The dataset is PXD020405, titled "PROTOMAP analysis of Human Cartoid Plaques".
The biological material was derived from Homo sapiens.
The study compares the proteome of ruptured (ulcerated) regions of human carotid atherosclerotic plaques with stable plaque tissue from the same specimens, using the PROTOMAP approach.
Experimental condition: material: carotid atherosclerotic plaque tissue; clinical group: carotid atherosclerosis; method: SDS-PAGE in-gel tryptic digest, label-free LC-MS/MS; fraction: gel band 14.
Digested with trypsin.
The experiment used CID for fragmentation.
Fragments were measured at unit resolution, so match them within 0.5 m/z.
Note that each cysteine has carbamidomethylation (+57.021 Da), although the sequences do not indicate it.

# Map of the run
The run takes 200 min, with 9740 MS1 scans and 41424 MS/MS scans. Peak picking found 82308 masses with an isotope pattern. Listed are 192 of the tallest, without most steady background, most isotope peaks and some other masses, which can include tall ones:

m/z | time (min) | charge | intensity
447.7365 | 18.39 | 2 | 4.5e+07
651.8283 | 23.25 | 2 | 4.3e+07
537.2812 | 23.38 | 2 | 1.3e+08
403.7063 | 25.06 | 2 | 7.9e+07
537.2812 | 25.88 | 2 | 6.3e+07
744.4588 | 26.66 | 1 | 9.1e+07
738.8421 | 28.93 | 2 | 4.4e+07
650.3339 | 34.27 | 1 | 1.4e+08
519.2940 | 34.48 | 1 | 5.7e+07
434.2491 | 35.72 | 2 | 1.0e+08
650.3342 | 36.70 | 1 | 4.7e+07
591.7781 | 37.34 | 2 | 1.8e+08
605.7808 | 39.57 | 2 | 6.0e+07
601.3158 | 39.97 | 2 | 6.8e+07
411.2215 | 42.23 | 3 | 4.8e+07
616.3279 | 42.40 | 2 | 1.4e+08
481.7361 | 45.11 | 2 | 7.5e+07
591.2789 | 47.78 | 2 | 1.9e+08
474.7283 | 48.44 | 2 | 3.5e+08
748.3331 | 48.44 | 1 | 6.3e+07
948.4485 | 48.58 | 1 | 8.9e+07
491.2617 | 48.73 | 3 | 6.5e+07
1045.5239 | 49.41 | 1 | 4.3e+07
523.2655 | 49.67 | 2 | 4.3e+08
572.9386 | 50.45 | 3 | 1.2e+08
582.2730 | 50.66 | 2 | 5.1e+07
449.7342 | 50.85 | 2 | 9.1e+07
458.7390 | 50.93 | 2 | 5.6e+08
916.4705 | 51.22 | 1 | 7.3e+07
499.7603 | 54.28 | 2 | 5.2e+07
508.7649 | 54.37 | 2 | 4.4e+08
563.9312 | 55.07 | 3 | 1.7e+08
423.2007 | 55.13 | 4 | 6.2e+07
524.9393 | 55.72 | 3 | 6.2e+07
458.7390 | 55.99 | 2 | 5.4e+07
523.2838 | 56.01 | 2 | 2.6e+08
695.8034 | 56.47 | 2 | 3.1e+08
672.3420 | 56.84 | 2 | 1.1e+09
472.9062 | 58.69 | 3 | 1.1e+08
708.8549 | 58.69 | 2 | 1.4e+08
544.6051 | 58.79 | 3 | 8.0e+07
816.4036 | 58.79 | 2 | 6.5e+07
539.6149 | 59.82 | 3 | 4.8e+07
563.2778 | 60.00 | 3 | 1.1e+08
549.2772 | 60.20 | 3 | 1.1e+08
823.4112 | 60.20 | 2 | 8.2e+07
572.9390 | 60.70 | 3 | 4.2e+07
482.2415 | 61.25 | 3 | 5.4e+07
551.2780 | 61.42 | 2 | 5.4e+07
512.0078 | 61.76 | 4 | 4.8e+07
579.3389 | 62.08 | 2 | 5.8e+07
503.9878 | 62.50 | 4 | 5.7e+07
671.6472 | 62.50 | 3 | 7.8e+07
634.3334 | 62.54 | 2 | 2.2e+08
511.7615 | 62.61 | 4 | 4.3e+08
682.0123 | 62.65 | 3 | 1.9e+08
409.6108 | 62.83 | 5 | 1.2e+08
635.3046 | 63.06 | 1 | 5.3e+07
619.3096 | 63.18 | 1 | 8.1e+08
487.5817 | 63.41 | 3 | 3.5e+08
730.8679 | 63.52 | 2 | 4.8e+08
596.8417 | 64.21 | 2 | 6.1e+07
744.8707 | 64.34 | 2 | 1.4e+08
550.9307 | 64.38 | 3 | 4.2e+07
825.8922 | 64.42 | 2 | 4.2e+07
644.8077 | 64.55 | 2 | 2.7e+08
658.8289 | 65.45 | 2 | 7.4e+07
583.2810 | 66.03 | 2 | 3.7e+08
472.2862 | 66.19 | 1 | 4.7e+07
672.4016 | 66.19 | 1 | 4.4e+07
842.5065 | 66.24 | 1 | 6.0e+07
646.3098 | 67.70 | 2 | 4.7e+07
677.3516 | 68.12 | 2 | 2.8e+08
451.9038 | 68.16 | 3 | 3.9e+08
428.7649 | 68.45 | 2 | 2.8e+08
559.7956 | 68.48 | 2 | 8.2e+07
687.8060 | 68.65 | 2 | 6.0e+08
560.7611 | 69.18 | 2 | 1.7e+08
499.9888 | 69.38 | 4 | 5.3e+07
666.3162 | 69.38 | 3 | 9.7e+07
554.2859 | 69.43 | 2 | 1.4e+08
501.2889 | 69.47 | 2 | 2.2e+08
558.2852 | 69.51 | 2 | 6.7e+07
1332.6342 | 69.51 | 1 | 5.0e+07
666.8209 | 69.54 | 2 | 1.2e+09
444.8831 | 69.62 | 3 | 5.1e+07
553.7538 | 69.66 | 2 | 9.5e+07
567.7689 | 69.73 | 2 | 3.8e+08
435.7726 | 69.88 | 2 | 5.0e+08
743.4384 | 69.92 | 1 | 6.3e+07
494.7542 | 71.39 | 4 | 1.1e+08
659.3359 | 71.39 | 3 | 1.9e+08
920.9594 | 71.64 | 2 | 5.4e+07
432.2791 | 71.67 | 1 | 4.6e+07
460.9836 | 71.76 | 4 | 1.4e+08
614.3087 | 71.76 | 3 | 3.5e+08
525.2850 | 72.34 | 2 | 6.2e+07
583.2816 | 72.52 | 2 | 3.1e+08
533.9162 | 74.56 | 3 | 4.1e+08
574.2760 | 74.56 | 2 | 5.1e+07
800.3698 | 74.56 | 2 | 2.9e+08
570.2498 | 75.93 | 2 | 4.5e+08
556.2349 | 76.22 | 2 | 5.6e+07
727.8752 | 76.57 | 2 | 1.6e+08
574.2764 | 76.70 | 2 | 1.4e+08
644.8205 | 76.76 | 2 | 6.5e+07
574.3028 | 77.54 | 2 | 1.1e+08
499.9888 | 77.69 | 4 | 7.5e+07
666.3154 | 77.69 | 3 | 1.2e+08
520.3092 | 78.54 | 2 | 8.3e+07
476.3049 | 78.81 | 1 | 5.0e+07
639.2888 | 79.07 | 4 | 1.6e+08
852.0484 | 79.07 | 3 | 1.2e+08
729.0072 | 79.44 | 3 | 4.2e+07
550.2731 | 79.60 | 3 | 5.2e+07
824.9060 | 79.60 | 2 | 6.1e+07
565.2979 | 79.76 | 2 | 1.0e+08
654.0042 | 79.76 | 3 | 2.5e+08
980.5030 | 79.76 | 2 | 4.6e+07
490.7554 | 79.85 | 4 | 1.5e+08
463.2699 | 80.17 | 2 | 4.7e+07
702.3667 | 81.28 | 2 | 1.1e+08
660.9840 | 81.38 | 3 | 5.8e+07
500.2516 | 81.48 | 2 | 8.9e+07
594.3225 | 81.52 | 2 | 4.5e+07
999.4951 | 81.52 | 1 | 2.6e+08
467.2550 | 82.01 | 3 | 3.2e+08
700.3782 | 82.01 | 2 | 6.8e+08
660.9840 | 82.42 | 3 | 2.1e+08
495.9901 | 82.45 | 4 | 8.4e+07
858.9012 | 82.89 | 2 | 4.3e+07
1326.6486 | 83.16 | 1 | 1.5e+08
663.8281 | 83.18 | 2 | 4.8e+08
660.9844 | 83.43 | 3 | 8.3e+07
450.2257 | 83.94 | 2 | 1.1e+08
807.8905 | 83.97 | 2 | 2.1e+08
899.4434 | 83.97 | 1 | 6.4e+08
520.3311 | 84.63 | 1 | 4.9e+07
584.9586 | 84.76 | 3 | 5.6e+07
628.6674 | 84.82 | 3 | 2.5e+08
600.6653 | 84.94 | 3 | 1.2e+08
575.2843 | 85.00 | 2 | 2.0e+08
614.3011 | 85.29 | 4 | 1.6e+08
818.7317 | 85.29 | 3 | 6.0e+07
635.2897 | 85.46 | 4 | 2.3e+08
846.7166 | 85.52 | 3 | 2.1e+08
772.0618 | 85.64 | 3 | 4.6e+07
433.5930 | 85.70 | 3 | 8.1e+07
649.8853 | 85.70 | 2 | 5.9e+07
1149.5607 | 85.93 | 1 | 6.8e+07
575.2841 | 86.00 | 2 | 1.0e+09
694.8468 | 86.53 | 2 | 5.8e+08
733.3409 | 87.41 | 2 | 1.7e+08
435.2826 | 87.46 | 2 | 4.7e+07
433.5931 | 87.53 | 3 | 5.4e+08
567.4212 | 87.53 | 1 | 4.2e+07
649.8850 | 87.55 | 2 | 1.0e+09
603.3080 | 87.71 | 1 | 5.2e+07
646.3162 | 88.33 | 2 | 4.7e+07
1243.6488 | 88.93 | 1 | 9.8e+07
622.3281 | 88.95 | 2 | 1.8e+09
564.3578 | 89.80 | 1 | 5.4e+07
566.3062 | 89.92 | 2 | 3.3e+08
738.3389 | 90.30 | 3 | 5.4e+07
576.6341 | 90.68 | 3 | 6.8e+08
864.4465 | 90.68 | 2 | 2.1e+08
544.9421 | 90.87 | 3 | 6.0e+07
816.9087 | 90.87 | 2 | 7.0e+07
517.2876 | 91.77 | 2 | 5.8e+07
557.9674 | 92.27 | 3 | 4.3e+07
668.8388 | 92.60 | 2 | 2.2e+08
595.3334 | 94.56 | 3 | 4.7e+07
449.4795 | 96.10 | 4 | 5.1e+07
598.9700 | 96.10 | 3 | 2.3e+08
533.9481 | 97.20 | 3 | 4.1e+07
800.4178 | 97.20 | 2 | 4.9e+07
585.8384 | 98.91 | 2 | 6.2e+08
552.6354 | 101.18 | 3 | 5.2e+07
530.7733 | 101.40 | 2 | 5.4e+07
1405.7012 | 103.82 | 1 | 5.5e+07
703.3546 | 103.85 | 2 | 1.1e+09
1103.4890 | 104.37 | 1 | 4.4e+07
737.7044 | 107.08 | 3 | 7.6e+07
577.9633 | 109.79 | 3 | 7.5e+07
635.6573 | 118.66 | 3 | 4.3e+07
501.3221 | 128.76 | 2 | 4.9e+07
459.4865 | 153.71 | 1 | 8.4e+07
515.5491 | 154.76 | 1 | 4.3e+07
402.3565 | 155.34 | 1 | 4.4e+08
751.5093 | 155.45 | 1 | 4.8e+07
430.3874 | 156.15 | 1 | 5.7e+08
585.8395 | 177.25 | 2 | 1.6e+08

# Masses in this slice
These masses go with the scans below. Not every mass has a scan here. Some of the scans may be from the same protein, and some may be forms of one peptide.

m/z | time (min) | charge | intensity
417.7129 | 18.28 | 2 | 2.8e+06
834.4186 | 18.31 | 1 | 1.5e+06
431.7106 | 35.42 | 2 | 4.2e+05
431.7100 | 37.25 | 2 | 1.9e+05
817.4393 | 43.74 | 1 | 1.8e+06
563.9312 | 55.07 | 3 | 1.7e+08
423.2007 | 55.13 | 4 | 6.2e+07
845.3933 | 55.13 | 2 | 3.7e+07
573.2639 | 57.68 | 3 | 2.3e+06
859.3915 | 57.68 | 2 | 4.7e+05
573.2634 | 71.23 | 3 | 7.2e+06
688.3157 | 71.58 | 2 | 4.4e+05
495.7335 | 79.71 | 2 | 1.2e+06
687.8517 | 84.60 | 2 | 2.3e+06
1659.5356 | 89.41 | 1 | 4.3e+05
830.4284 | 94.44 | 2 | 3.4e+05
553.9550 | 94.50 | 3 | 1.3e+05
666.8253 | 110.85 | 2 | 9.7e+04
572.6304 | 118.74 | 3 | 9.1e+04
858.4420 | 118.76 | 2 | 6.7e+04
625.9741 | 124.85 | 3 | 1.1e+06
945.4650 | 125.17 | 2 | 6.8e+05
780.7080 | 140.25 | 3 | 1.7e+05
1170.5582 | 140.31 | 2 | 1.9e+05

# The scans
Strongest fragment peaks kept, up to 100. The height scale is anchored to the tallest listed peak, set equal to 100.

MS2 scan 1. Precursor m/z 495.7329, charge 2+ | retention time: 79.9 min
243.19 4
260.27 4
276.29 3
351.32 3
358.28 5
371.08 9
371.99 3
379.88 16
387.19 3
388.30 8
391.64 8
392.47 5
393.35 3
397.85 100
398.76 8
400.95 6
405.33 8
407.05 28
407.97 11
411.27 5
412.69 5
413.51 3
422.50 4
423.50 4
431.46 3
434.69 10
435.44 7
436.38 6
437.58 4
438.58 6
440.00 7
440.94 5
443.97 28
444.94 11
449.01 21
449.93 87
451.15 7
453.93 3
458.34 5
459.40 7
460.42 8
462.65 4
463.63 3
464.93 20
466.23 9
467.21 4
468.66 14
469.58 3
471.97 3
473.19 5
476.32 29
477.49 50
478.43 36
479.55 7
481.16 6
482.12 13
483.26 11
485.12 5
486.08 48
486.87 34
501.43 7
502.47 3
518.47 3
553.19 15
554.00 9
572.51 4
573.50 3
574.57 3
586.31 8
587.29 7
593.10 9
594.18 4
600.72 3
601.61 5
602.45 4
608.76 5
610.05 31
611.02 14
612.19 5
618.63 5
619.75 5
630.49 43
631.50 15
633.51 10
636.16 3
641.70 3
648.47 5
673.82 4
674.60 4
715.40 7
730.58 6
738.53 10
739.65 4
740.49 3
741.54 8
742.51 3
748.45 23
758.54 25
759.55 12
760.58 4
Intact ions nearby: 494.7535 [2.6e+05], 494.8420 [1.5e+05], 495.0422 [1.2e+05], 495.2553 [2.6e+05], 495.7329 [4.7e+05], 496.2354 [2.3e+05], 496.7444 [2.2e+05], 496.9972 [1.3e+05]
Candidate peptides: {"[+27.9949]-TIDDLEEK": 0.40}
From: Isoform 2 of Tropomyosin alpha-4 chain (TPM4, P67936-2) (or a close relative), if the peptide is right
Assignments:
243.19: b2
276.29: y2
405.33: y3
473.19: b4
586.31: b5
633.51: y5
715.40: b6
748.45: y6

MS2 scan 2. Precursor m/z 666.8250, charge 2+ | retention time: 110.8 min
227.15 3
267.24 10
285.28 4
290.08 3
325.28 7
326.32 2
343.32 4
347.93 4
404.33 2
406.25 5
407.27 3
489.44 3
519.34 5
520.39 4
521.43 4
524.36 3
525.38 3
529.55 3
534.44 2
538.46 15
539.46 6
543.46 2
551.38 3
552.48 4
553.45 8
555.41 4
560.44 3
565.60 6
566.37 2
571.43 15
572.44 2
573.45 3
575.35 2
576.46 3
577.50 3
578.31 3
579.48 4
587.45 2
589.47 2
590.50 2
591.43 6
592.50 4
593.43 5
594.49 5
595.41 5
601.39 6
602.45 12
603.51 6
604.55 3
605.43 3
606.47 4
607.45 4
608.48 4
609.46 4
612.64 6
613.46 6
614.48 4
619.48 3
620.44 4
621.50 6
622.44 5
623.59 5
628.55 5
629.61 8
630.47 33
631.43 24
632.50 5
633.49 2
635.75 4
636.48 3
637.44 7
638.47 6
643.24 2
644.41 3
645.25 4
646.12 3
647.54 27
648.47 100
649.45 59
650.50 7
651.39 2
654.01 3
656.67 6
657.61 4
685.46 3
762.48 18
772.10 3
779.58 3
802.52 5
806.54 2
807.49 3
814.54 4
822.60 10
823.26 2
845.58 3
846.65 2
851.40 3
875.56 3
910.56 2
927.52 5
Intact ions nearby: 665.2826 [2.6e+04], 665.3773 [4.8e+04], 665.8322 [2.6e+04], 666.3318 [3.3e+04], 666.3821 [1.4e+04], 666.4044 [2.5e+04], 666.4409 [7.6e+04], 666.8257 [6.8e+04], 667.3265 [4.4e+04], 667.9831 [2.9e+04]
Candidate peptides: {"LDQTLNELNCI": 0.98}
From: Isoform 2 of Tropomyosin alpha-4 chain (TPM4, P67936-2) (or a close relative)
Assignments:
406.25: y3
519.34: y4
553.45: b5-H2O
571.43: b5
572.44: b5 isotope
648.47: y5
685.46: b6
762.48: y6
814.54: b7
875.56: y7
910.56: b8-NH3
927.52: b8

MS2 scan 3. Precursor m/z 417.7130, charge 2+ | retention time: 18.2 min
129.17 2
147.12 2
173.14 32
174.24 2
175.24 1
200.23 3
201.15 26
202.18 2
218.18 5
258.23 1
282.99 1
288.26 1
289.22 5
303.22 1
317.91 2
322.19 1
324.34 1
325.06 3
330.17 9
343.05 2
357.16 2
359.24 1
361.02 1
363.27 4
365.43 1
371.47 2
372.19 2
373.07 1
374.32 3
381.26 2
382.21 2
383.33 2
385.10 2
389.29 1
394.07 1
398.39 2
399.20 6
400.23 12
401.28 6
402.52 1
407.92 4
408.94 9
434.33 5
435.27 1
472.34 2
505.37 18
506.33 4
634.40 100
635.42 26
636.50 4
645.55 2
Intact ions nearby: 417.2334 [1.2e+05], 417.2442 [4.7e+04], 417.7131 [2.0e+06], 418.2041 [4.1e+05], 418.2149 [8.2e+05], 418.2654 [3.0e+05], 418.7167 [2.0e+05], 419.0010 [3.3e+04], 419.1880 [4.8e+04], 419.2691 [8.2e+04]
Candidate peptides: {"SLEAASEK": 0.99}
From: Isoform 2 of Tropomyosin alpha-4 chain (TPM4, P67936-2) (or a close relative)
Assignments:
173.14: a2
201.15: b2
330.17: b3
363.27: y3
374.32: y7 2+
401.28: b4
408.94: precursor-H2O 2+
434.33: y4
435.27: y4 isotope
472.34: b5
505.37: y5
506.33: y5 isotope
634.40: y6
635.42: y6 isotope

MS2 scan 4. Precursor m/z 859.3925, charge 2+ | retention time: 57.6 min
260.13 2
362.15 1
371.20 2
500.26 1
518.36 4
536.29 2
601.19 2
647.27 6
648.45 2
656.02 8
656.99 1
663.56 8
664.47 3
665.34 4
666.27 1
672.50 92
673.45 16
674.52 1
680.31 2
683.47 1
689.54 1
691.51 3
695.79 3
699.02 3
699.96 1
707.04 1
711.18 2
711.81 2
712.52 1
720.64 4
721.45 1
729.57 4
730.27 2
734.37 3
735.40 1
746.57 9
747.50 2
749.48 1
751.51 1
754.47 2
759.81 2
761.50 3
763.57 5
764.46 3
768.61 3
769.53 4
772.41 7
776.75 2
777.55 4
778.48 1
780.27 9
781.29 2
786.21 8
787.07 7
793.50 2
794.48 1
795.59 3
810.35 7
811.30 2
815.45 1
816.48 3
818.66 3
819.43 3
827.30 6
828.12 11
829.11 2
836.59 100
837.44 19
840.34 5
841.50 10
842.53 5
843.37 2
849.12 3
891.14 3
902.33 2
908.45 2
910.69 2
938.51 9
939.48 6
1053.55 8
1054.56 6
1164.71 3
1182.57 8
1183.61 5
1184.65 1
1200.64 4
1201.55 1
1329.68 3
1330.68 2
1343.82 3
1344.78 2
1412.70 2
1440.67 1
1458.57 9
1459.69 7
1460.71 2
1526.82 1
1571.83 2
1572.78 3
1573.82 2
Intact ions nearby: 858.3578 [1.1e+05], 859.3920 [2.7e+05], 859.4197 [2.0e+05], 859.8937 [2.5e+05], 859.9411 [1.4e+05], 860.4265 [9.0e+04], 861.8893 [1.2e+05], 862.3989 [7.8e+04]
Candidate peptides: {"[+27.9949]-YSEKEDKYEEEIK": 0.80, "YS[+27.9949]EKEDKYEEEIK": 0.05}
From: Isoform 2 of Tropomyosin alpha-4 chain (TPM4, P67936-2) (or a close relative)
Assignments (best match):
260.13: y2
371.20: y3-H2O
518.36: y4
536.29: b4
665.34: b5
666.27: b5 isotope
780.27: b6
781.29: b6 isotope
786.21: b12 2+
810.35: y6
811.30: y6 isotope
938.51: y7
939.48: y7 isotope
1053.55: y8
1182.57: y9
1200.64: b9
1201.55: b9 isotope
1329.68: b10
1330.68: b10 isotope
1458.57: b11
1459.69: b11 isotope

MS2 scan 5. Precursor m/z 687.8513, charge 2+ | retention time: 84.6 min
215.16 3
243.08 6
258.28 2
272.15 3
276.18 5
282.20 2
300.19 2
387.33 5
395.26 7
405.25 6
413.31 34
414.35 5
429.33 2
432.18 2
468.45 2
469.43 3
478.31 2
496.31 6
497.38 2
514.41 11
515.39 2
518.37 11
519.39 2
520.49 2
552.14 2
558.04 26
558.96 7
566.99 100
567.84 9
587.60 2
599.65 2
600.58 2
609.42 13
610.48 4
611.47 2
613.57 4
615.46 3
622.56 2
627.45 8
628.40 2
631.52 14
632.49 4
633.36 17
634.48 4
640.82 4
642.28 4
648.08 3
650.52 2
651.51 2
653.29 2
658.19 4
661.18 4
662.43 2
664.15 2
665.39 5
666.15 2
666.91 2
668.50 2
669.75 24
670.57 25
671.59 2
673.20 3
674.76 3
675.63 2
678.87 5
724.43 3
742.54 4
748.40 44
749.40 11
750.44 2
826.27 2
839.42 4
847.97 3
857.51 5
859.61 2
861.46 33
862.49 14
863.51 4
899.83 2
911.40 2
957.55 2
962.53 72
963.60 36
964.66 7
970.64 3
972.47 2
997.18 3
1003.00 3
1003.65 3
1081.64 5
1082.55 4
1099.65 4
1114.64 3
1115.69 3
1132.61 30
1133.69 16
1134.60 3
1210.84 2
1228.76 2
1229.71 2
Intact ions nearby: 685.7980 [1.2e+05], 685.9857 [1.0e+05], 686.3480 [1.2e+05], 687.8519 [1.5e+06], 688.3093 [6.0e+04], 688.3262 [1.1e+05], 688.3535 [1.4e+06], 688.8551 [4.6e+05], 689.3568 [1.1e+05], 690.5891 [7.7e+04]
Candidate peptides: {"LEK[+42.0106]TIDDLEEK": 0.90}
From: Isoform 2 of Tropomyosin alpha-4 chain (TPM4, P67936-2) (or a close relative)
Assignments:
215.16: a2
258.28: y2-H2O
276.18: y2
387.33: y3-H2O
395.26: b3-H2O
405.25: y3
413.31: b3
414.35: b3 isotope
496.31: b4-H2O
514.41: b4
515.39: b4 isotope
518.37: y4
519.39: y4 isotope
558.04: y9-H2O 2+
566.99: y9 2+
609.42: b5-H2O
627.45: b5
628.40: b5 isotope
631.52: y10 2+
633.36: y5
634.48: y5 isotope
724.43: b6-H2O
742.54: b6
748.40: y6
749.40: y6 isotope
839.42: b7-H2O
857.51: b7
861.46: y7
862.49: y7 isotope
962.53: y8
963.60: y8 isotope
970.64: b8
1081.64: b9-H2O
1099.65: b9
1114.64: y9-H2O
1132.61: y9
1133.69: y9 isotope
1228.76: b10

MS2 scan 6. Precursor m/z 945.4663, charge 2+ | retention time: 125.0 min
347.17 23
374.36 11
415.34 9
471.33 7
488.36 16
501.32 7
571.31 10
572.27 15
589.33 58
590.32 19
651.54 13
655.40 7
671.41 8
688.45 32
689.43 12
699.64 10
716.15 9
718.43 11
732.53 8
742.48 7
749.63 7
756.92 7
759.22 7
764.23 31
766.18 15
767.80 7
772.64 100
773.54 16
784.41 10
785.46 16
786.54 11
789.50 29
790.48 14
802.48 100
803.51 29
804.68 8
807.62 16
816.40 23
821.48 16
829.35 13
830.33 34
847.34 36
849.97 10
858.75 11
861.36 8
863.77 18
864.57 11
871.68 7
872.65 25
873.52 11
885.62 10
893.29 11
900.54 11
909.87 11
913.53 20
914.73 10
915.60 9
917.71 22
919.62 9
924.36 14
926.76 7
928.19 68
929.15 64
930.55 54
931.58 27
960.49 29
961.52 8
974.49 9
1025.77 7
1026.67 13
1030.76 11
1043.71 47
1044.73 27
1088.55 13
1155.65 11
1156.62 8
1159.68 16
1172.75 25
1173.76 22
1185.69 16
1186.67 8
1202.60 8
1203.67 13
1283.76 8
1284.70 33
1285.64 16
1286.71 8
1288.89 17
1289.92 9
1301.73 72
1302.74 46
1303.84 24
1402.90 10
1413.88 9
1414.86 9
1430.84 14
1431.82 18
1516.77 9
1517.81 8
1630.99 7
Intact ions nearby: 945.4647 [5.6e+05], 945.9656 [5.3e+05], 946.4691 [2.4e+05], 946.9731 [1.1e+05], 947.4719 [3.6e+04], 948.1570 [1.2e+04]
Candidate peptides: no peptide assigned

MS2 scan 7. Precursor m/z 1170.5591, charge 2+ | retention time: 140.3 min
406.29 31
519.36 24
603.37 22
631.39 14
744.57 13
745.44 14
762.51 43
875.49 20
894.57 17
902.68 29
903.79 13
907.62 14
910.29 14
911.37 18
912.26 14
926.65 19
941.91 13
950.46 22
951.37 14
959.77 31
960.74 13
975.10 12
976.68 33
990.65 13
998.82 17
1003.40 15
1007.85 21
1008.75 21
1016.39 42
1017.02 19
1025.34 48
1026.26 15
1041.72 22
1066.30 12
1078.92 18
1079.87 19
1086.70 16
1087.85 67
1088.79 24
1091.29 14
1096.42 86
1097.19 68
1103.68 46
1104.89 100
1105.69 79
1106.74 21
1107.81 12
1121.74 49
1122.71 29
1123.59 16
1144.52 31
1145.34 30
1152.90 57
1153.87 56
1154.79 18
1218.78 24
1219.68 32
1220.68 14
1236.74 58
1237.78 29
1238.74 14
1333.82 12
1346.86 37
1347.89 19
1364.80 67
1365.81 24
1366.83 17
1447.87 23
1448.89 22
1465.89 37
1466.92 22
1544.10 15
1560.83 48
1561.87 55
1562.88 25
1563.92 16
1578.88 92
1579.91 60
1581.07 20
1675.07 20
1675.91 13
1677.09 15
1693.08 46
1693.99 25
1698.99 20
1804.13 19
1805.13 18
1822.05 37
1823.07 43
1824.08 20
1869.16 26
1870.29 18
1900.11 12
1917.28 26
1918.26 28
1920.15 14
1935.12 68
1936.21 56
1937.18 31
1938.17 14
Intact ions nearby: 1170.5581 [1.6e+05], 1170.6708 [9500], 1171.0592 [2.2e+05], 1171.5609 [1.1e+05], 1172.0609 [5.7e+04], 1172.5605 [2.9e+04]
Relative to scan 2, this peptide measures about 1007.47 Da heavier. Shared peaks include that scan's y3, y4, y6 and y7. Moved by the same mass: that scan's b5 to 1578.88 (b14 here), b6 to 1693.08 (b15 here), b7 to 1822.05 (b16 here), b8 to 1935.12 (b17 here).
Candidate peptides: {"EENVGLHQTLDQTLNELNCI": 0.99}
From: Isoform 2 of Tropomyosin alpha-4 chain (TPM4, P67936-2) (or a close relative)
Assignments:
406.29: y3
519.36: y4
631.39: y5-NH3
745.44: y6-NH3
762.51: y6
875.49: y7
907.62: b8
976.68: y8
990.65: b9-H2O
1008.75: b9
1025.34: b18 2+
1041.72: y18 2+
1086.70: y9-H2O
1103.68: b10-H2O
1121.74: b10
1122.71: b10 isotope
1218.78: b11-H2O
1219.68: y10
1220.68: y10 isotope
1236.74: b11
1237.78: b11 isotope
1364.80: b12
1365.81: b12 isotope
1447.87: b13-H2O
1448.89: b13-H2O isotope
1465.89: b13
1466.92: b13 isotope
1561.87: y13
1562.88: y13 isotope
1578.88: b14
1579.91: b14 isotope
1693.08: b15
1693.99: b15 isotope
1698.99: y14
1822.05: b16
1823.07: b16 isotope
1869.16: y16
1870.29: y16 isotope
1935.12: b17
1936.21: b17 isotope

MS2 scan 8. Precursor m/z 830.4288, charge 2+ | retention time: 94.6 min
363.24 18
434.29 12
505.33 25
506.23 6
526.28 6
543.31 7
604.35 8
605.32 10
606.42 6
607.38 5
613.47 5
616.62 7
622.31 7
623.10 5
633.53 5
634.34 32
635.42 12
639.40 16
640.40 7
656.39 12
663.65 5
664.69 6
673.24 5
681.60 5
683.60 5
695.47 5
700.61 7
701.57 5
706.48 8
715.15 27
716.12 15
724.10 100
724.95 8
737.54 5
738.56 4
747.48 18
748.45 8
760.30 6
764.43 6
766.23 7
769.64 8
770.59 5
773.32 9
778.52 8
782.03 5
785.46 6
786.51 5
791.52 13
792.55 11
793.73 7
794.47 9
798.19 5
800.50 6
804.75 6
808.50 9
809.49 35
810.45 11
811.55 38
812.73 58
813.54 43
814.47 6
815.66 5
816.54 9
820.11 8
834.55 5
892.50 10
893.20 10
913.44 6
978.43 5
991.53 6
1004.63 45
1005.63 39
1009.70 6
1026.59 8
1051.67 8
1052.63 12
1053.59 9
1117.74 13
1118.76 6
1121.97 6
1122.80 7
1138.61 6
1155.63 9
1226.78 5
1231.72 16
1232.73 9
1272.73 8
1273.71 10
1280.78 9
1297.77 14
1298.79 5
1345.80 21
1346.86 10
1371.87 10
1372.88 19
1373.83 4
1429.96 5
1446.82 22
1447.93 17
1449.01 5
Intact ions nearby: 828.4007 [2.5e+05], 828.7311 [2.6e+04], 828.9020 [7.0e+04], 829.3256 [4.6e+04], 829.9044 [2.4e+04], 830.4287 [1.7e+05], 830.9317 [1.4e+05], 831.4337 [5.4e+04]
Compared with scan 3, this peptide measures about 825.43 Da heavier. Shared peaks include that scan's y3, y4, y5 and y6. Shifted by that mass: scan 3's b2 to 1026.59 (b9 here), b3 to 1155.63 (b10 here), b4 to 1226.78 (b11 here), b5 to 1297.77 (b12 here).
Candidate peptides: {"NVTNNLK[+42.0106]SLEAASEK": 0.90}
From: Isoform 2 of Tropomyosin alpha-4 chain (TPM4, P67936-2) (or a close relative)
Assignments:
363.24: y3
434.29: y4
505.33: y5
506.23: y5 isotope
526.28: b5-NH3
543.31: b5
634.34: y6
635.42: y6 isotope
639.40: b6-NH3
640.40: b6-NH3 isotope
656.39: b6
724.10: y13 2+
747.48: y7
748.45: y7 isotope
808.50: b7-H2O
809.49: b7-NH3
810.45: b7-NH3 isotope
834.55: y8
913.44: b8
1004.63: y9
1026.59: b9
1117.74: y10
1118.76: y10 isotope
1138.61: b10-NH3
1155.63: b10
1226.78: b11
1231.72: y11
1232.73: y11 isotope
1280.78: b12-NH3
1297.77: b12
1298.79: b12 isotope
1345.80: y12
1346.86: y12 isotope
1446.82: y13
1447.93: y13 isotope

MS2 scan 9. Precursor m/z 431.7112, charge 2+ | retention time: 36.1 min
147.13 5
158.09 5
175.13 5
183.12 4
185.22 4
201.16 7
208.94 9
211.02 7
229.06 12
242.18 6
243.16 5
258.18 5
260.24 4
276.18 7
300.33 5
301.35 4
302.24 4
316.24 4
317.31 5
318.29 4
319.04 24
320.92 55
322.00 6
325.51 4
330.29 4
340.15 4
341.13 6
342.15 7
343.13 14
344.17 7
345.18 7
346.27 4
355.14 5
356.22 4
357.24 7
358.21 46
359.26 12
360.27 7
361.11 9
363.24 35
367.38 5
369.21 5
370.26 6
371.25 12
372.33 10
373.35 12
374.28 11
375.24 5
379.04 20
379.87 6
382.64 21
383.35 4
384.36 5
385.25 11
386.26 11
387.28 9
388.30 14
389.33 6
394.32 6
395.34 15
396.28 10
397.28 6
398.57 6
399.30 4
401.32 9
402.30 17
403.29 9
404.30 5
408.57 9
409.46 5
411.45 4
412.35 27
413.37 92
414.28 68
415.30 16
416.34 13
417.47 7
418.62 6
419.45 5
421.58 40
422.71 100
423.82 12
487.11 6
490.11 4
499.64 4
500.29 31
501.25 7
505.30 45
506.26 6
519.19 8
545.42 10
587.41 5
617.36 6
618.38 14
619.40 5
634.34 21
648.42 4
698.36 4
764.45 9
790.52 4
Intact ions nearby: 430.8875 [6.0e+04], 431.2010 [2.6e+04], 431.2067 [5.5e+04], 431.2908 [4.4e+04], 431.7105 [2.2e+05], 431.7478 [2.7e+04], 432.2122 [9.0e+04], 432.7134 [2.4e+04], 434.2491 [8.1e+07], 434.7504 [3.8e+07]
Compared with scan 3, this peptide measures about 28.00 Da heavier. Recurring here: scan 3's y3, y5 and y6. Moved by the same mass: scan 3's b2 to 229.06, b3 to 358.21, b5 to 500.29.
Candidate peptides: {"[+27.9949]-SLEAASEK": 0.70, "S[+27.9949]LEAASEK": 0.10, "MPEMNIK": 0.05}
From: Isoform 2 of Tropomyosin alpha-4 chain (TPM4, P67936-2) (or a close relative), if the peptide is right
Assignments (best match):
147.13: y1
201.16: a2
229.06: b2
258.18: y2-H2O
276.18: y2
330.29: a3
340.15: b3-H2O
345.18: y3-H2O
358.21: b3
359.26: b3 isotope
363.24: y3
422.71: precursor-H2O 2+
500.29: b5
501.25: b5 isotope
505.30: y5
506.26: y5 isotope
617.36: y6-NH3
634.34: y6
698.36: b7-H2O

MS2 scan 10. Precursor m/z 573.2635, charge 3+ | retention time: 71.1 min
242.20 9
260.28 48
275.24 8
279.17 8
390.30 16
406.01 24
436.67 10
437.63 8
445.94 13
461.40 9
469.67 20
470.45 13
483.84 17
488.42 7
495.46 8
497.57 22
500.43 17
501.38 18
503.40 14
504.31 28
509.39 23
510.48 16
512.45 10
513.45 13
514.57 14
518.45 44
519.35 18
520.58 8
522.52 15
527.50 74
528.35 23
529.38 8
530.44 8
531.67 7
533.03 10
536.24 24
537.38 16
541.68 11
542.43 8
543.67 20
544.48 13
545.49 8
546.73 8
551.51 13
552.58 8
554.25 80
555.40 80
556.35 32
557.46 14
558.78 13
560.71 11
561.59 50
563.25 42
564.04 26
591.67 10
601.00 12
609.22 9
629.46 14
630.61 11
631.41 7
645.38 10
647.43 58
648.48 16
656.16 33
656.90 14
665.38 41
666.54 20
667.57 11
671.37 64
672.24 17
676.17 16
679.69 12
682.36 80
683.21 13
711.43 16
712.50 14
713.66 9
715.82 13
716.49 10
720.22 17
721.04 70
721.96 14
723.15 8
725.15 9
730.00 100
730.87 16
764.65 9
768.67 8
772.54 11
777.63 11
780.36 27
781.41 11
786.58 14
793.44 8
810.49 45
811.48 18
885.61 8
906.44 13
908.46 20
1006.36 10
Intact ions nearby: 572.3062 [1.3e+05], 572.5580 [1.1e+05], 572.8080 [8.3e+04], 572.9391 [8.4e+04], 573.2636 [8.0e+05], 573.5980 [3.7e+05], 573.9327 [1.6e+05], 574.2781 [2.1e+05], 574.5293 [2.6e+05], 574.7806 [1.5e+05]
Candidate peptides: {"[+27.9949]-YSEKEDKYEEEIK": 0.50, "YS[+27.9949]EKEDKYEEEIK": 0.35}
From: Isoform 2 of Tropomyosin alpha-4 chain (TPM4, P67936-2) (or a close relative)
Assignments (best match):
260.28: y2
279.17: b2
406.01: y6 2+
501.38: y4-NH3
518.45: y4
519.35: y4 isotope
527.50: y8 2+
536.24: b4 or b8 2+
601.00: b9 2+
647.43: y5
648.48: y5 isotope
656.16: y10 2+
665.38: b5 or b10 2+
730.00: b11 2+
780.36: b6
781.41: b6 isotope
786.58: b12 2+
793.44: y6-NH3
810.49: y6
811.48: y6 isotope
908.46: b7

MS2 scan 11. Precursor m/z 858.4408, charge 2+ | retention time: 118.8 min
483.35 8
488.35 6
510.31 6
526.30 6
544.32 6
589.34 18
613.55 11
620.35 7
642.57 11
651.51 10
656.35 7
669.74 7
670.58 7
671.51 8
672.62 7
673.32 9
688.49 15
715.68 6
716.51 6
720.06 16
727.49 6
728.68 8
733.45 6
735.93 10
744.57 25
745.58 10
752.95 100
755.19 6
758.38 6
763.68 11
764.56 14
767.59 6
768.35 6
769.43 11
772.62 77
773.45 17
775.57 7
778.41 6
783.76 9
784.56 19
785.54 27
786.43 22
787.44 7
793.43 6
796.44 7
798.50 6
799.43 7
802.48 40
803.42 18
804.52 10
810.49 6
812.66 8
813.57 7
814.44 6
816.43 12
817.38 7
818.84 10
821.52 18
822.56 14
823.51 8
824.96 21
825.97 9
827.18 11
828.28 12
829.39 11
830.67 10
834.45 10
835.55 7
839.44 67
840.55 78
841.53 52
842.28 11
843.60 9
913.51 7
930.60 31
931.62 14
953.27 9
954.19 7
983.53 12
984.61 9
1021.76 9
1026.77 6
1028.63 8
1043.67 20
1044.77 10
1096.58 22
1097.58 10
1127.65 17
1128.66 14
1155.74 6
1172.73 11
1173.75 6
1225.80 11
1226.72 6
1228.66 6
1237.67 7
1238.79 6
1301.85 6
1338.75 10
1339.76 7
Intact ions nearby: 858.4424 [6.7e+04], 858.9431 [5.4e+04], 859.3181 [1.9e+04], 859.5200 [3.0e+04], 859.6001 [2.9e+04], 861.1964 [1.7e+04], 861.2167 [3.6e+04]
Candidate peptides: {"GDLEEELKNVTNNLK": 0.99}
From: Isoform 2 of Tropomyosin alpha-4 chain (TPM4, P67936-2) (or a close relative)
Assignments:
488.35: y4
526.30: b5-H2O
544.32: b5
589.34: y5
651.51: y11 2+
673.32: b6
688.49: y6
758.38: a7
768.35: b7-H2O
772.62: y13 2+
802.48: y7
803.42: y7 isotope
913.51: y8-NH3
930.60: y8
931.62: y8 isotope
1028.63: b9
1043.67: y9
1044.77: y9 isotope
1127.65: b10
1128.66: b10 isotope
1155.74: y10-NH3
1172.73: y10
1173.75: y10 isotope
1228.66: b11
1301.85: y11

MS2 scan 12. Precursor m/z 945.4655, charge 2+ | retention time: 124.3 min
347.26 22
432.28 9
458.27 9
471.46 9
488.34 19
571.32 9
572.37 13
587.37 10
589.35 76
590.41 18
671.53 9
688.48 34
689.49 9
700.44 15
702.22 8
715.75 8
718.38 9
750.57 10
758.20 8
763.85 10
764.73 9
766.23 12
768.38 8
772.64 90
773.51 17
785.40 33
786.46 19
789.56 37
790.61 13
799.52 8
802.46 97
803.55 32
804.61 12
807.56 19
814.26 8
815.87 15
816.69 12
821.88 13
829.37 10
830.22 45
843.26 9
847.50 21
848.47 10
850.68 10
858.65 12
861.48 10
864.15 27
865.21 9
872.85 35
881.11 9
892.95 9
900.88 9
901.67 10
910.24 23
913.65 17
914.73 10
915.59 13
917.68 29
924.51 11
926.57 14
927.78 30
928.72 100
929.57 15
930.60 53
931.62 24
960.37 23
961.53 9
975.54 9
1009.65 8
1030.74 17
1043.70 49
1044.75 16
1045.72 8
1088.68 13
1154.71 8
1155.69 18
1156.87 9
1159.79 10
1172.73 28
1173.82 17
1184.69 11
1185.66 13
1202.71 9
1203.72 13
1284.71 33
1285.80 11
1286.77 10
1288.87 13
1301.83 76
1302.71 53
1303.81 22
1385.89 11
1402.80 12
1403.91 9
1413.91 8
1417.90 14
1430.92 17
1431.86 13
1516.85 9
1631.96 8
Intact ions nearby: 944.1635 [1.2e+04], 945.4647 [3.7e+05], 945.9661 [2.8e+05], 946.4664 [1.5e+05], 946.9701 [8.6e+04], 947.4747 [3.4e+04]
Candidate peptides: unidentified

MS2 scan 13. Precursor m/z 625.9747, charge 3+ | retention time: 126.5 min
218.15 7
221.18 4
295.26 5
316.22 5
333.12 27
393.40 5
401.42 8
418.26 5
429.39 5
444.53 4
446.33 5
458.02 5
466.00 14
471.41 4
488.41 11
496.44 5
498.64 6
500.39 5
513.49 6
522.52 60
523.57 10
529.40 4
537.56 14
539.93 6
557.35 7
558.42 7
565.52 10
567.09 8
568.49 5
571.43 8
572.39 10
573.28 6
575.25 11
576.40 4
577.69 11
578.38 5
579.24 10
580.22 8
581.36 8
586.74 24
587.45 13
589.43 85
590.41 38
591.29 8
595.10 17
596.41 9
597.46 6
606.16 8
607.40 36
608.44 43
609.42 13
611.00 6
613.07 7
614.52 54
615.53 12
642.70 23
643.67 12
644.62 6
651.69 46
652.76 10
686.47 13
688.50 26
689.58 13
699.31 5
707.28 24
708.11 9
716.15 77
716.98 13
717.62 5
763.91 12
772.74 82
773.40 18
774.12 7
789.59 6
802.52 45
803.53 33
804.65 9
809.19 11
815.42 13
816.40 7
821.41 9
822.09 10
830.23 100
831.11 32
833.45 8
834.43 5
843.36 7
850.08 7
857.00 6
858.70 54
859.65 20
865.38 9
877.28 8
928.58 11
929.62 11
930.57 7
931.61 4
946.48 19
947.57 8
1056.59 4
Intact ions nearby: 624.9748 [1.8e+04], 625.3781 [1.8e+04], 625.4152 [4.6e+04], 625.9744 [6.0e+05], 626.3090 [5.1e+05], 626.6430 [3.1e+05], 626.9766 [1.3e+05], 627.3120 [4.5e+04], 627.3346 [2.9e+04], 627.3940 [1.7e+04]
Compared with scan 11, this peptide measures about 160.04 Da heavier. The peaks in common include scan 11's y4, y5, y6, y7, y11 2+ and y13 2+. Shifted by that mass: that scan's b6 to 833.45 (b7 here).
Candidate peptides: {"CGDLEEELKNVTNNLK": 0.99}
From: Isoform 2 of Tropomyosin alpha-4 chain (TPM4, P67936-2) (or a close relative)
Assignments:
218.15: b2
295.26: y5 2+
333.12: b3
418.26: a4
446.33: b4
466.00: y8 2+
488.41: y4
522.52: y9 2+
557.35: b5-H2O
571.43: y5-H2O
572.39: y5-NH3
575.25: b5
576.40: b5 isotope
589.43: y5
590.41: y5 isotope
595.10: b10 2+
651.69: y11 2+
688.50: y6
689.58: y6 isotope
716.15: y12 2+
772.74: y13 2+
802.52: y7
809.19: b14 2+
815.42: b7-H2O
816.40: b7-H2O isotope
830.23: y14 2+
833.45: b7
834.43: b7 isotope
858.70: y15 2+
865.38: b15 2+
946.48: b8
947.57: b8 isotope
1056.59: b9-H2O

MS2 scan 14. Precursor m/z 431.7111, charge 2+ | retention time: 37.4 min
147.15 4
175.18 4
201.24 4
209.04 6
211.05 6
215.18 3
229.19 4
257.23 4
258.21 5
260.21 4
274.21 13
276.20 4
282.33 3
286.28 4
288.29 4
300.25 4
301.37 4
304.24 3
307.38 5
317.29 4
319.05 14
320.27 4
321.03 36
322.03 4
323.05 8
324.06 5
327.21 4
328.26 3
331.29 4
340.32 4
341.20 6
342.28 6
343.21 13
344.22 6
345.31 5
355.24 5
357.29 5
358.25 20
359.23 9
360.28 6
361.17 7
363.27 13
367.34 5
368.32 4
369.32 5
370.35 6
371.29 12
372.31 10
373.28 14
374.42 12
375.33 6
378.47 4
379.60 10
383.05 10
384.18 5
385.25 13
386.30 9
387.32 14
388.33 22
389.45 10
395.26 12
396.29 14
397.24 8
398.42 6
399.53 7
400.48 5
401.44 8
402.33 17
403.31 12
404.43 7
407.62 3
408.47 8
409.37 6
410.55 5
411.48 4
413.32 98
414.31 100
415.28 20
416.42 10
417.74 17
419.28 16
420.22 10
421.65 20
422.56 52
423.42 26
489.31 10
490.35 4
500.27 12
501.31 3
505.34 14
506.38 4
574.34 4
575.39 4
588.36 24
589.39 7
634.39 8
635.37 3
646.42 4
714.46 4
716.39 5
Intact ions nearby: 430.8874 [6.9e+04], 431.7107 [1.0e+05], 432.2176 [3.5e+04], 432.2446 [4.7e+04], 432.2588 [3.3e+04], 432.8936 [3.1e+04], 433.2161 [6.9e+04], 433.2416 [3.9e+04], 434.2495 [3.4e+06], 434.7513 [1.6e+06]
Against scan 3, this peptide measures about 28.00 Da heavier. Recurring here: that scan's y3, y5 and y6. Shifted by that mass: that scan's b2 to 229.19, b3 to 358.25, b5 to 500.27.
Candidate peptides: {"[+27.9949]-SLEAASEK": 0.65, "MPEMNIK": 0.25}
From: Isoform 2 of Tropomyosin alpha-4 chain (TPM4, P67936-2) (or a close relative), if the peptide is right
Assignments (best match):
147.15: y1
201.24: a2
229.19: b2
276.20: y2
358.25: b3
363.27: y3
422.56: precursor-H2O 2+
500.27: b5
501.31: b5 isotope
505.34: y5
506.38: y5 isotope
634.39: y6
635.37: y6 isotope
716.39: b7

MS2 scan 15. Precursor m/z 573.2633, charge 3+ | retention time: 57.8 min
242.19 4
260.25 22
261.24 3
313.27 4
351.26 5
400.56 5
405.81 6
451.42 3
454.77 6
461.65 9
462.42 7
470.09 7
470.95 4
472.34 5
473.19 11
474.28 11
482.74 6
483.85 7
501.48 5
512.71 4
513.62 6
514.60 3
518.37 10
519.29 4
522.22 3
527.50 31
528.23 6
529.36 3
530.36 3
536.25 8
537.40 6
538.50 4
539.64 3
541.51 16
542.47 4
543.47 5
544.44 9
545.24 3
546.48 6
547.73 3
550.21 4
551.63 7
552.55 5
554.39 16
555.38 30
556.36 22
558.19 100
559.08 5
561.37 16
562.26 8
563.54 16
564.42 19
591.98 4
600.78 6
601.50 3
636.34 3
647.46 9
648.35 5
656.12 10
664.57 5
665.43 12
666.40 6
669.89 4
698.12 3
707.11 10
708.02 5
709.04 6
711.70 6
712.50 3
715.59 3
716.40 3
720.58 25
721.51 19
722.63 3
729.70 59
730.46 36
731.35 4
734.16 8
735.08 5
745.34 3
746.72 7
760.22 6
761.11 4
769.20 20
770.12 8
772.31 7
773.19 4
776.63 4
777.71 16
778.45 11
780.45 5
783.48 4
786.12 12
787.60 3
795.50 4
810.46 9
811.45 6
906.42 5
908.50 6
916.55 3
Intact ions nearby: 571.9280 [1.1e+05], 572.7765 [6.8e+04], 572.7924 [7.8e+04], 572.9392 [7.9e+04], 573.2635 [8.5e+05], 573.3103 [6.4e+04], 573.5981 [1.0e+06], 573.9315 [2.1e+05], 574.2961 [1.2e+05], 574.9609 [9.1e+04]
Candidate peptides: not identified

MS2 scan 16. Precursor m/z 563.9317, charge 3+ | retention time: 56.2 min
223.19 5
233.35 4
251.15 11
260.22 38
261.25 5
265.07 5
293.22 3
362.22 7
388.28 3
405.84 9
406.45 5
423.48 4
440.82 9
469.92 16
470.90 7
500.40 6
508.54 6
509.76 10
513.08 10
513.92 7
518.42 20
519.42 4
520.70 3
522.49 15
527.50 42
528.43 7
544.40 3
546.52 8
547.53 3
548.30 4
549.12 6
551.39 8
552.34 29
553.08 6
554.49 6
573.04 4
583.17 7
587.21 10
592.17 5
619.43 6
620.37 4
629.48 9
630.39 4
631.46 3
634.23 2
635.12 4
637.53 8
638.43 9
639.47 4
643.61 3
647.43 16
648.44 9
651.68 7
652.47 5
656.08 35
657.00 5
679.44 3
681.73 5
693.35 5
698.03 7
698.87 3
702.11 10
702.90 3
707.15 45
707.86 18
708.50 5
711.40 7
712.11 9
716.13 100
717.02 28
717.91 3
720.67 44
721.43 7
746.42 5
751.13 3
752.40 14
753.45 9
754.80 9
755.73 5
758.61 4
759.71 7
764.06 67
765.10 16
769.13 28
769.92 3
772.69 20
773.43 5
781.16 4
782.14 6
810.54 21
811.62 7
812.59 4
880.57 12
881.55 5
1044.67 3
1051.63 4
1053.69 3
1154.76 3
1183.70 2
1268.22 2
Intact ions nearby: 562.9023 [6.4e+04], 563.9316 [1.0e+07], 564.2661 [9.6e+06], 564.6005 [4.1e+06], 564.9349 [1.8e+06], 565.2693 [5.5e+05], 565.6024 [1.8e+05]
Candidate peptides: {"YSEKEDKYEEEIK": 0.99}
From: Isoform 2 of Tropomyosin alpha-4 chain (TPM4, P67936-2) (or a close relative)
Assignments:
223.19: a2
251.15: b2
260.22: y2
362.22: b3-H2O
405.84: y6 2+
440.82: b7 2+
469.92: y7 2+
500.40: y4-H2O
518.42: y4
519.42: y4 isotope
522.49: b8 2+
527.50: y8 2+
587.21: b9 2+
629.48: y5-H2O
647.43: y5
656.08: y10 2+
707.15: b11-H2O 2+
716.13: b11 2+
720.67: y11 2+
752.40: b6
764.06: y12 2+
772.69: b12 2+
810.54: y6
811.62: y6 isotope
880.57: b7
881.55: b7 isotope
1053.69: y8

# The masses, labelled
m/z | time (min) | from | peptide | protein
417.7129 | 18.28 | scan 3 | SLEAASEK | TPM4 (or a close relative)
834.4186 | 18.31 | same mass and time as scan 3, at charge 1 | SLEAASEK | TPM4 (or a close relative)
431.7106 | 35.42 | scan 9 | [+27.9949]-SLEAASEK (uncertain) | TPM4 (or a close relative), if the peptide is right
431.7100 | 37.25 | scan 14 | [+27.9949]-SLEAASEK (uncertain) | TPM4 (or a close relative), if the peptide is right
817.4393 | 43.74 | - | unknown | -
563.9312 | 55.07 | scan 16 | YSEKEDKYEEEIK | TPM4 (or a close relative)
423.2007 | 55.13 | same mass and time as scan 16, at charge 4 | YSEKEDKYEEEIK | TPM4 (or a close relative)
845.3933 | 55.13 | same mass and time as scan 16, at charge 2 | YSEKEDKYEEEIK | TPM4 (or a close relative)
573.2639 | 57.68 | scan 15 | unknown | -
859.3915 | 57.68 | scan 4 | [+27.9949]-YSEKEDKYEEEIK (site uncertain) | TPM4 (or a close relative)
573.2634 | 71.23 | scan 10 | [+27.9949]-YSEKEDKYEEEIK (site uncertain) | TPM4 (or a close relative)
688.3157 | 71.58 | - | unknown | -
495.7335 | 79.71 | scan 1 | [+27.9949]-TIDDLEEK (only a guess) | TPM4 (or a close relative), if the peptide is right
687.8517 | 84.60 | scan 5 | LEK[+42.0106]TIDDLEEK | TPM4 (or a close relative)
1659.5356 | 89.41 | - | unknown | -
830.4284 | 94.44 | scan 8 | NVTNNLK[+42.0106]SLEAASEK | TPM4 (or a close relative)
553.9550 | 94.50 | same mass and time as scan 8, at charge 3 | NVTNNLK[+42.0106]SLEAASEK | TPM4 (or a close relative)
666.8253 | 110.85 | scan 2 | LDQTLNELNCI | TPM4 (or a close relative)
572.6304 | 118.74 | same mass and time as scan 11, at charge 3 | GDLEEELKNVTNNLK | TPM4 (or a close relative)
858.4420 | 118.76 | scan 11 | GDLEEELKNVTNNLK | TPM4 (or a close relative)
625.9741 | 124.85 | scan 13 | CGDLEEELKNVTNNLK | TPM4 (or a close relative)
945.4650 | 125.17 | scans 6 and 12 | unknown | -
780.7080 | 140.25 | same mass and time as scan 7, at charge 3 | EENVGLHQTLDQTLNELNCI | TPM4 (or a close relative)
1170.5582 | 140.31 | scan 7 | EENVGLHQTLDQTLNELNCI | TPM4 (or a close relative)

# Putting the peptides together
- Scans 2, 3, 4, 5, 7, 8, 10, 11, 13 and 16: 8 peptides of Isoform 2 of Tropomyosin alpha-4 chain (TPM4, P67936-2). These scans cover residues 190-226, 249-259 and 265-284 of its 284 residues. Each could also come from a close relative. Scans 1, 9 and 14 may belong here too.